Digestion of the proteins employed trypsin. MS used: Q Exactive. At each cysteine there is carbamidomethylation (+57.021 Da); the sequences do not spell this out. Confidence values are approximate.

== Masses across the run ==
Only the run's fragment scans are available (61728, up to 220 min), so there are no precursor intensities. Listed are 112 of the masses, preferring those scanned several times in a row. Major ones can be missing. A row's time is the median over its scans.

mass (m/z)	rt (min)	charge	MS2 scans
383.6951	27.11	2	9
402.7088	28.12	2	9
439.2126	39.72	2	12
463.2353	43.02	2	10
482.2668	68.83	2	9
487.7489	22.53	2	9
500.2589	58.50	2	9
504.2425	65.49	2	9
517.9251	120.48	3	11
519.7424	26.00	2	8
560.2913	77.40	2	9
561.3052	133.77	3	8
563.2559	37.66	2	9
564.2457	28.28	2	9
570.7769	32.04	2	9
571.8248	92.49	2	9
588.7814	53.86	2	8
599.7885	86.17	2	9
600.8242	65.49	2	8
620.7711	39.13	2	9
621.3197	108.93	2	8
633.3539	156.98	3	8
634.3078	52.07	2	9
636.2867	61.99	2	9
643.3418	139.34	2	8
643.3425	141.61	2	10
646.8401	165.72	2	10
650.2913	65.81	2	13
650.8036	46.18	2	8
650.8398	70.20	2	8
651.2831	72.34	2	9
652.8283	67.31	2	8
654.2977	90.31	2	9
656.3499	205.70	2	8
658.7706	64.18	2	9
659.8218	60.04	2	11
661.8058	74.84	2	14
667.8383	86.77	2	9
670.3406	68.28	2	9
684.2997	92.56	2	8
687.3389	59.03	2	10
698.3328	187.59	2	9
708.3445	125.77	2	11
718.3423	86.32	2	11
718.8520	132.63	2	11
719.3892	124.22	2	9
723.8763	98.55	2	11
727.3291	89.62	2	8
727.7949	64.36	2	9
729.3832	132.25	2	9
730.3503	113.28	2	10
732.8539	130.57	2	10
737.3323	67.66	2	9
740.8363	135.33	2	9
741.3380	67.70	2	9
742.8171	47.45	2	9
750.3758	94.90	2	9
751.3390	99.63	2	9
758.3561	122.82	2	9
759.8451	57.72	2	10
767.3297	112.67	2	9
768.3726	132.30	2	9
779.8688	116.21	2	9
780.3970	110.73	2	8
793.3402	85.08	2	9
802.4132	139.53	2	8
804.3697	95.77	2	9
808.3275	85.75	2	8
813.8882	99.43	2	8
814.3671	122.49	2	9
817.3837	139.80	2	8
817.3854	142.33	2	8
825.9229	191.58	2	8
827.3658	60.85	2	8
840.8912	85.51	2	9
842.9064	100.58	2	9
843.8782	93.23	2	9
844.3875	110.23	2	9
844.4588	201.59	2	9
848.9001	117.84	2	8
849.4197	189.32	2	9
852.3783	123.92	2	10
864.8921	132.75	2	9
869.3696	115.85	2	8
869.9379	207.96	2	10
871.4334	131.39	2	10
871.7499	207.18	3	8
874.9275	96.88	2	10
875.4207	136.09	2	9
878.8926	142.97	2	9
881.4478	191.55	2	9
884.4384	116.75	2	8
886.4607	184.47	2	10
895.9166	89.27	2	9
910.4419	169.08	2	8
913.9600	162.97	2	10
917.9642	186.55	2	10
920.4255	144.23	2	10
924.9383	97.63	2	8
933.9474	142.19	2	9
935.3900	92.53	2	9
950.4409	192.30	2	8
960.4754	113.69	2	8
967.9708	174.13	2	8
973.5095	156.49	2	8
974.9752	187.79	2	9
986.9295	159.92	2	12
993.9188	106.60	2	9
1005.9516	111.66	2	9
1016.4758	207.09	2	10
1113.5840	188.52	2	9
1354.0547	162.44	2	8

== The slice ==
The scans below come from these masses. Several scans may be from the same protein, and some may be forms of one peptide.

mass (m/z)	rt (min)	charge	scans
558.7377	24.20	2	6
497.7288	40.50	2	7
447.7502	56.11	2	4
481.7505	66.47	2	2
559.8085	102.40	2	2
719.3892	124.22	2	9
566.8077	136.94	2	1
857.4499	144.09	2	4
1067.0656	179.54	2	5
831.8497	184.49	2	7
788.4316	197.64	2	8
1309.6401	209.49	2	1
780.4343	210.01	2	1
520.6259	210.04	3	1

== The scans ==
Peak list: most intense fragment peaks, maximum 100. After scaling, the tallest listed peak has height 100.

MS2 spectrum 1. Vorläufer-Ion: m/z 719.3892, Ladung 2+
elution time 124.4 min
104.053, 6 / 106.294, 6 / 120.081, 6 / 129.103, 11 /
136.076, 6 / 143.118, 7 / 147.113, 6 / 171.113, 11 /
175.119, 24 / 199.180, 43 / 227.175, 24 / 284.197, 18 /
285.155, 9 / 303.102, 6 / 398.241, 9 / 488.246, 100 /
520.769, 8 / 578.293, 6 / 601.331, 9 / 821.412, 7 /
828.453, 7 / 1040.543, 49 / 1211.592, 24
Top candidate: ILGNPDNLIPTDR
Estimated confidence: 99%
Source protein: Uncharacterized protein (THAPSDRAFT_23960, B8C827, Thalassiosira pseudonana)
Ions assigned:
488.246  y4
1040.543  y9
199.180  a2
175.119  y1
227.175  b2
1211.592  y11
284.197  b3
171.113  internal-LG
285.155  internal-LGN
398.241  b4
601.331  y5
520.769  y9++
828.453  y7
143.118  internal-LG-CO

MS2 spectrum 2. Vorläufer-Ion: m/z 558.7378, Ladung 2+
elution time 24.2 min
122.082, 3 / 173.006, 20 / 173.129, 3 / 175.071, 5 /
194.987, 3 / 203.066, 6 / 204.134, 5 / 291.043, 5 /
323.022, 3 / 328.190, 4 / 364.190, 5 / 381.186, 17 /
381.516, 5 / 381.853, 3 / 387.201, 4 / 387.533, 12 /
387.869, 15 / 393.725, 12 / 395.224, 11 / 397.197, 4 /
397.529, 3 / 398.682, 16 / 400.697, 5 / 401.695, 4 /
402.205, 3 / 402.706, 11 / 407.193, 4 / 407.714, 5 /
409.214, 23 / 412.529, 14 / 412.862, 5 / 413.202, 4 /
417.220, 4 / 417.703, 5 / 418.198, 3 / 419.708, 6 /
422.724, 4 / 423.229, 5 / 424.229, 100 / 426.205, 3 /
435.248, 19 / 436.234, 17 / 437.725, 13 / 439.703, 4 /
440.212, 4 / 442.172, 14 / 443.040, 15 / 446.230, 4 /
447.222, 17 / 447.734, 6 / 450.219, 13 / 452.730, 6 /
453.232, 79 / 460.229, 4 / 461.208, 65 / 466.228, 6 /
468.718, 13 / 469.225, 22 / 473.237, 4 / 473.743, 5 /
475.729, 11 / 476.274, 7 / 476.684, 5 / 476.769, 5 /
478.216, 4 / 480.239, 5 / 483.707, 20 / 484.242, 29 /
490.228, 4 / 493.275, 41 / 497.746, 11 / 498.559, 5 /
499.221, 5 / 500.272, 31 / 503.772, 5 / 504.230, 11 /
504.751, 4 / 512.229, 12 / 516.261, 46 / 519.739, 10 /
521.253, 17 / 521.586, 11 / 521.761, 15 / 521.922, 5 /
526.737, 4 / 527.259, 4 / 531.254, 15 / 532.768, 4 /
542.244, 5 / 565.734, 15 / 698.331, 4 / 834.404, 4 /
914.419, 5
Top candidate: DSSEYTTEGK
Estimated confidence: 80%
Source protein: phosphoglycerate dehydrogenase (THAPSDRAFT_268970, B8C3X1, Thalassiosira pseudonana), if the peptide is right
Ions assigned:
203.066  b2
175.071  a2
204.134  y2
914.419  y8
698.331  y6

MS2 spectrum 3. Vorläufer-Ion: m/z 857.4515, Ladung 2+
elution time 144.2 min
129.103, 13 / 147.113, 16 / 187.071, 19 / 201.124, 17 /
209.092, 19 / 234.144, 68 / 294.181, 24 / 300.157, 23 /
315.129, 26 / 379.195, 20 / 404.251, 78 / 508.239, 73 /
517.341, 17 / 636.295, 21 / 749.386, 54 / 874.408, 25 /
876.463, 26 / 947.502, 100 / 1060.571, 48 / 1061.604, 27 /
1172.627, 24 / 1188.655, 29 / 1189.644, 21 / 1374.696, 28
Top candidate: EPLGEQLATEEIGISK
Estimated confidence: 99%
Source protein: assimilatory sulfite reductase (ferredoxin) (THAPSDRAFT_270365, B8BZI8, Thalassiosira pseudonana)
Ions assigned:
947.502  y9
404.251  y4
508.239  b5-H2O
234.144  y2
749.386  b7-H2O
1060.571  y10
1188.655  y11
1374.696  y13
876.463  y8
315.129  internal-GEQ
300.157  internal-LGE
636.295  b6-H2O
379.195  b4-H2O
187.071  internal-GE
209.092  b2-H2O
201.124  internal-IS
517.341  y5
147.113  y1
129.103  y1-H2O

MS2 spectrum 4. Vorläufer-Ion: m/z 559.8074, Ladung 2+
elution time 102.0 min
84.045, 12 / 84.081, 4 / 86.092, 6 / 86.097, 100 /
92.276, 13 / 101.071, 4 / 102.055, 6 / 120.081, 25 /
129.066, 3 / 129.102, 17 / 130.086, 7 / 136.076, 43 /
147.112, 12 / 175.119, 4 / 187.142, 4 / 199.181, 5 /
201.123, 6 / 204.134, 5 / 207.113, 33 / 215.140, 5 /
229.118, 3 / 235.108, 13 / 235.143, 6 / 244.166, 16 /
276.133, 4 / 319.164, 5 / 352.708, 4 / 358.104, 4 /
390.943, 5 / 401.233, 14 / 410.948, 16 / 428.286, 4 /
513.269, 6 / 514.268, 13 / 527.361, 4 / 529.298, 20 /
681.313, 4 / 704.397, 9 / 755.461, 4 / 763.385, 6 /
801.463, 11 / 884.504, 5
Top candidate: AYEEVVALPK
Estimated confidence: 99%
Source protein: PCI domain-containing protein (THAPSDRAFT_34018, B8C216, Thalassiosira pseudonana)
Ions assigned:
86.097  imm(L/I)
136.076  imm(Y)
207.113  a2
129.102  y1-H2O
244.166  y2
235.108  b2
147.112  y1
84.045  imm(E-H2O)
130.086  y1-NH3
102.055  imm(E)
201.123  internal-EV-CO
884.504  y8
755.461  y7
527.361  y5
428.286  y4
84.081  imm(K-NH3)
229.118  internal-EV

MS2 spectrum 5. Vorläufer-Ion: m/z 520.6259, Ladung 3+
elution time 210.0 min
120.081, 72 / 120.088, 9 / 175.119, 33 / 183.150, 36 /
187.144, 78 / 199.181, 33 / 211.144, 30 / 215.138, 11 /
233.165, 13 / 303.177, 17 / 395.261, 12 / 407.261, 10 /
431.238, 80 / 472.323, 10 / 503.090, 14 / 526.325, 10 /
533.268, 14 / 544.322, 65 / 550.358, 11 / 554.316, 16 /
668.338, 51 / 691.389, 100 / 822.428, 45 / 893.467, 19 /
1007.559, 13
Top candidate: TLEPILAMFIQQR
Estimated confidence: 99%
Source protein: assimilatory sulfite reductase (ferredoxin) (THAPSDRAFT_270365, B8BZI8, Thalassiosira pseudonana)
Ions assigned:
691.389  y5
431.238  y3
187.144  a2
120.081  imm(F)
544.322  y4
822.428  y6
183.150  internal-PI-CO
175.119  y1
211.144  internal-PI
893.467  y7
303.177  y2
554.316  b5
215.138  b2
526.325  a5

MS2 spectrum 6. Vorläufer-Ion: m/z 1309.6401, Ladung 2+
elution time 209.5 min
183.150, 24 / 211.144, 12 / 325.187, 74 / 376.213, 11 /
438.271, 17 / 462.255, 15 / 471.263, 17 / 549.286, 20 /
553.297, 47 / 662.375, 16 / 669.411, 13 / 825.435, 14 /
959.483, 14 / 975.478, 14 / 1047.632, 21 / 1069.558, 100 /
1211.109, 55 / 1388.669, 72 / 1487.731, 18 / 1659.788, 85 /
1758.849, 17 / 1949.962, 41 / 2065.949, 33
Top candidate: PINLDGSYVGDVGFDPFYLSSIDK
Estimated confidence: 99%
Source protein: Fucoxanthin chlorophyll a/c light-harvesting protein (Lhcr11, B8BU33, Thalassiosira pseudonana)
Ions assigned:
1069.558  y9
1659.788  y15
325.187  b3
1388.669  y12
553.297  b5
2065.949  y19
183.150  a2
549.286  y5
1487.731  y13
1758.849  y16
438.271  b4
662.375  y6
462.255  y4
959.483  b9
825.435  y7
211.144  b2

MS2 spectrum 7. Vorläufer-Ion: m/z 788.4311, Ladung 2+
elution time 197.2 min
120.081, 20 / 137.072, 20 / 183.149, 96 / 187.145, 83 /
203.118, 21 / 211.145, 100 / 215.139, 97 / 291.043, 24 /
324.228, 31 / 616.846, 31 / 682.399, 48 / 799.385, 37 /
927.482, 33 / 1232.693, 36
Top candidate: TLEPILAM[Oxidation]FIQQR
Estimated confidence: 60%
Source protein: assimilatory sulfite reductase (ferredoxin) (THAPSDRAFT_270365, B8BZI8, Thalassiosira pseudonana), if the peptide is right
Ions assigned:
215.139  b2
187.145  a2
1232.693  y10
324.228  internal-PIL
616.846  y10++
120.081  imm(F)

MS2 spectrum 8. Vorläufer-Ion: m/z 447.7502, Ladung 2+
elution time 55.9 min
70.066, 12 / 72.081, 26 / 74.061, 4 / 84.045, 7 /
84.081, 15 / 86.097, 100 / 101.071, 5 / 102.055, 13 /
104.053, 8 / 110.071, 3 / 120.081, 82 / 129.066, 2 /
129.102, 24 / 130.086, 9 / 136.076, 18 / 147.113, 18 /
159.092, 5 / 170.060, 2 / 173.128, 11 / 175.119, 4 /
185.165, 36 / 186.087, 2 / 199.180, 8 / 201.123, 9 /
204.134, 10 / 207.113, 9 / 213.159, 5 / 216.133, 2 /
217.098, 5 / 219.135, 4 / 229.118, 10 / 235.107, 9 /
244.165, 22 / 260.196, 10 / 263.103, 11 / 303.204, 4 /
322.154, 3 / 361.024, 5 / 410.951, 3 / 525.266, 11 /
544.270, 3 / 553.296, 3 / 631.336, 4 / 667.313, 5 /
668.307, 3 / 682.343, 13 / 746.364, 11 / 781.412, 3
Top candidate: LVESYVGK
Estimated confidence: 99%
Source protein: assimilatory sulfite reductase (ferredoxin) (THAPSDRAFT_270365, B8BZI8, Thalassiosira pseudonana)
Ions assigned:
86.097  imm(L/I)
185.165  a2
72.081  imm(V)
129.102  y1-H2O
147.113  y1
136.076  imm(Y)
84.081  imm(K-NH3)
102.055  imm(E)
682.343  y6
204.134  y2
229.118  internal-VE
130.086  y1-NH3
201.123  internal-VE-CO
84.045  imm(E-H2O)
213.159  b2
303.204  y3
553.296  y5
781.412  y7

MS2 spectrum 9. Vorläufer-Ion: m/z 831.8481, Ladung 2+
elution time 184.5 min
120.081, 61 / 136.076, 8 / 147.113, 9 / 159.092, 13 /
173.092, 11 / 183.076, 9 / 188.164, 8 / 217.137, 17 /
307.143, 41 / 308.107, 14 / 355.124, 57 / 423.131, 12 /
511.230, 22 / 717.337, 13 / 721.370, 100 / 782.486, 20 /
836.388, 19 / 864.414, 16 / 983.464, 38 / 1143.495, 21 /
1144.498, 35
Top candidate: EAGDFCFDPLGFCK
Estimated confidence: 99%
Source protein: Fucoxanthin chlorophyll a/c light-harvesting protein (Lhcr11, B8BU33, Thalassiosira pseudonana)
Ions assigned:
721.370  y6
120.081  imm(F)
355.124  b4-H2O
307.143  y2
983.464  y8
511.230  y4
1143.495  y9
836.388  y7
308.107  internal-FC
423.131  internal-DFC
173.092  a2
147.113  y1
183.076  b2-H2O

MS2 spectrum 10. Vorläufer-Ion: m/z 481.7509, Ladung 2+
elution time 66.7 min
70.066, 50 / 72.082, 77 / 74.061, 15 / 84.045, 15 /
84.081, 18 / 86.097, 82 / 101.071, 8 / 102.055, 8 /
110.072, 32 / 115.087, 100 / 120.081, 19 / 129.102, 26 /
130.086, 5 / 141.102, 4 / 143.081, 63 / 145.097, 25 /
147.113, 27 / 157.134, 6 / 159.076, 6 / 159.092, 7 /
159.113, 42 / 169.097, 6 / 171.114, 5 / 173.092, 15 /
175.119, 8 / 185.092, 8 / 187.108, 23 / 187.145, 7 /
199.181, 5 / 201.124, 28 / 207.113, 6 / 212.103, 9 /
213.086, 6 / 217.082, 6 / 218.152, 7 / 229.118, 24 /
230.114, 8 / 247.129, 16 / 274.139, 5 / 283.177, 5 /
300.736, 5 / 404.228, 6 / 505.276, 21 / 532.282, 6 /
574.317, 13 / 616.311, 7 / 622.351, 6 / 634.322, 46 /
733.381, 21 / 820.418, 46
Top candidate: AASVETWAK
Estimated confidence: 99%
Source protein: assimilatory sulfite reductase (ferredoxin) (THAPSDRAFT_270365, B8BZI8, Thalassiosira pseudonana)
Ions assigned:
115.087  a2
72.082  imm(V)
143.081  b2
634.322  y5
820.418  y7
159.113  internal-SV-CO
201.124  y2-NH3
147.113  y1
129.102  y1-H2O
229.118  internal-VE
187.108  internal-SV
505.276  y4
733.381  y6
84.081  imm(K-NH3)
74.061  imm(T)
84.045  imm(E-H2O)
212.103  b3-H2O
102.055  imm(E)
230.114  b3
218.152  y2
159.092  imm(W)
616.311  y5-H2O
404.228  y3
159.076  internal-AS
169.097  internal-SV-H2O
130.086  y1-NH3

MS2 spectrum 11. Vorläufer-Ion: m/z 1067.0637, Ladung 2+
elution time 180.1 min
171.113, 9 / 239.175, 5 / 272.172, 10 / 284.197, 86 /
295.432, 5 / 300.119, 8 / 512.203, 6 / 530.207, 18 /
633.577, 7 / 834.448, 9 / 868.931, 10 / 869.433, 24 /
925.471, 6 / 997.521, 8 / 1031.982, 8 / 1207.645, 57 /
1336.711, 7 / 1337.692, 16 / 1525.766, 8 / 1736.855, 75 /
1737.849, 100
Top candidate: GIILPDSTEPIYGTQYLPR
Estimated confidence: 90%
Source protein: assimilatory sulfite reductase (ferredoxin) (THAPSDRAFT_270365, B8BZI8, Thalassiosira pseudonana)
Ions assigned:
1737.849  y15 M+1
284.197  b3
1736.855  y15
1207.645  y10
530.207  internal-PDSTE
272.172  y2
868.931  y15++
834.448  y7
171.113  b2
997.521  y8
300.119  internal-PDS
925.471  y16++

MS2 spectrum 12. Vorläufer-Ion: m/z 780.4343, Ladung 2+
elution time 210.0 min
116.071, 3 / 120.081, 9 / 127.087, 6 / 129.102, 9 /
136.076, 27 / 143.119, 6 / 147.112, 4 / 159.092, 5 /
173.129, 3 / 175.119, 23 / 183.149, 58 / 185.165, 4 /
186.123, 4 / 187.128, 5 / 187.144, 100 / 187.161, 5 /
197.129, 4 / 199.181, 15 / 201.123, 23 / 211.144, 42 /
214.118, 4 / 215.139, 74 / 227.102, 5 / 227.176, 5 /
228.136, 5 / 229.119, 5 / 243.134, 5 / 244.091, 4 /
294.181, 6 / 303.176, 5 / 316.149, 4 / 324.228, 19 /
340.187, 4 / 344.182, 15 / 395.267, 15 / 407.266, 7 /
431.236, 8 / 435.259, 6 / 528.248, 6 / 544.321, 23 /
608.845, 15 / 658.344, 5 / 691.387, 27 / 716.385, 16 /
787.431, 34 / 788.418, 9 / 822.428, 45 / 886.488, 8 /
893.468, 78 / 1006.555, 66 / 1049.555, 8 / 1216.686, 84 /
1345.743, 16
The same neutral mass as scan 5, in a different charge state and at about the same time. Recurring here: that scan's b2, y1, y2, y3, y4, y5, y6 and y7.
Top candidate: TLEPILAMFIQQR
Estimated confidence: 99%
Source protein: assimilatory sulfite reductase (ferredoxin) (THAPSDRAFT_270365, B8BZI8, Thalassiosira pseudonana)
Ions assigned:
187.144  a2
1216.686  y10
893.468  y7
215.139  b2
1006.555  y8
183.149  internal-PI-CO
822.428  y6
211.144  internal-PI
691.387  y5
175.119  y1
544.321  y4
324.228  internal-PIL
1345.743  y11
199.181  internal-IL-CO
395.267  internal-PILA
608.845  y10++
344.182  b3
120.081  imm(F)
431.236  y3
303.176  y2
227.176  internal-IL
243.134  internal-LE
227.102  internal-EP
197.129  b2-H2O
340.187  internal-LEP

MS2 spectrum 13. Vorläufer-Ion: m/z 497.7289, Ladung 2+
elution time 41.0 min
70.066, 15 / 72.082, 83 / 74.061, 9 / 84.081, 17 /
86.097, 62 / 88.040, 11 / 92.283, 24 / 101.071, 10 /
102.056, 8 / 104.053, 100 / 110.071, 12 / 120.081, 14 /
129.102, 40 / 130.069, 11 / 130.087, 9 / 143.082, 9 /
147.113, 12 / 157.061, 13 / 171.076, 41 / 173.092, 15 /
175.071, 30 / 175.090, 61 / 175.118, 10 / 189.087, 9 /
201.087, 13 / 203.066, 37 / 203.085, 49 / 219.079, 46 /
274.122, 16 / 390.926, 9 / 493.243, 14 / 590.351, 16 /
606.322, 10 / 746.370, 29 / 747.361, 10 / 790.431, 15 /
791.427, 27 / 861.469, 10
Top candidate: SDADINTMK
Estimated confidence: 80%
Source protein: a variant or close relative of Fucoxanthin chlorophyll a/c light-harvesting protein (Lhcr11, B8BU33, Thalassiosira pseudonana), if the peptide is right
Ions assigned:
104.053  imm(M)
86.097  imm(L/I)
129.102  y1-H2O
203.066  b2
175.071  a2
84.081  imm(K-NH3)
493.243  y4
147.113  y1
88.040  imm(D)
606.322  y5
130.087  y1-NH3
74.061  imm(T)

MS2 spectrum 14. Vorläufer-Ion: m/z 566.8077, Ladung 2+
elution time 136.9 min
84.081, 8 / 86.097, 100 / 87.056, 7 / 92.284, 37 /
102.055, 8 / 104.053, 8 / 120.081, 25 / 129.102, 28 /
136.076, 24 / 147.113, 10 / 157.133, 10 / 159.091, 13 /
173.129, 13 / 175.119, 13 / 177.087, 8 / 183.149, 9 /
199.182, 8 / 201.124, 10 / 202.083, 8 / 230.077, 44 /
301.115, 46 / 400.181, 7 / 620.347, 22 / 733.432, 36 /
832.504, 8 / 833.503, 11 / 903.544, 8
Top candidate: NDAVLLNFAR
Estimated confidence: 99%
Source protein: phosphoglycerate dehydrogenase (THAPSDRAFT_268970, B8C3X1, Thalassiosira pseudonana)
Ions assigned:
86.097  imm(L/I)
301.115  b3
230.077  b2
733.432  y6
120.081  imm(F)
620.347  y5
175.119  y1
202.083  a2
903.544  y8
832.504  y7
400.181  b4
87.056  a1

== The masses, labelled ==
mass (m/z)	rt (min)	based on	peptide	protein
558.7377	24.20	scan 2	DSSEYTTEGK (uncertain)	phosphoglycerate dehydrogenase (B8C3X1), if the peptide is right
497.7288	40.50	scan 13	SDADINTMK (uncertain)	a variant or close relative of Lhcr11, if the peptide is right
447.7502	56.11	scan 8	LVESYVGK	assimilatory sulfite reductase (ferredoxin) (B8BZI8)
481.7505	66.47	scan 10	AASVETWAK	assimilatory sulfite reductase (ferredoxin) (B8BZI8)
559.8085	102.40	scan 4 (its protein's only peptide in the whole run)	AYEEVVALPK	PCI domain-containing protein (B8C216) (rests on one peptide)
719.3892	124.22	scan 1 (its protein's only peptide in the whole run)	ILGNPDNLIPTDR	Uncharacterized protein (B8C827) (rests on one peptide)
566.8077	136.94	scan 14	NDAVLLNFAR	phosphoglycerate dehydrogenase (B8C3X1)
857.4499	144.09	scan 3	EPLGEQLATEEIGISK	assimilatory sulfite reductase (ferredoxin) (B8BZI8)
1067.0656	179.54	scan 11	GIILPDSTEPIYGTQYLPR	assimilatory sulfite reductase (ferredoxin) (B8BZI8)
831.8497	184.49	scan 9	EAGDFCFDPLGFCK	Lhcr11
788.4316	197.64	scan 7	TLEPILAM[Oxidation]FIQQR (uncertain)	assimilatory sulfite reductase (ferredoxin) (B8BZI8), if the peptide is right
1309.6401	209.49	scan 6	PINLDGSYVGDVGFDPFYLSSIDK	Lhcr11
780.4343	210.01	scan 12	TLEPILAMFIQQR	assimilatory sulfite reductase (ferredoxin) (B8BZI8)
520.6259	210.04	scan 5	TLEPILAMFIQQR	assimilatory sulfite reductase (ferredoxin) (B8BZI8)

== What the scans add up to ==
- Scans 3, 5, 8, 10, 11 and 12: 5 peptides of assimilatory sulfite reductase (ferredoxin) (THAPSDRAFT_270365, B8BZI8, Thalassiosira pseudonana). These scans cover residues 117-132, 276-284, 302-320, 429-436 and 639-651 of its 683 residues. Scan 7 may belong here too.
- Scans 6 and 9: 2 peptides of Fucoxanthin chlorophyll a/c light-harvesting protein (Lhcr11, B8BU33, Thalassiosira pseudonana). These scans cover residues 58-81 and 186-199 of its 252 residues. Scan 13 may belong here too.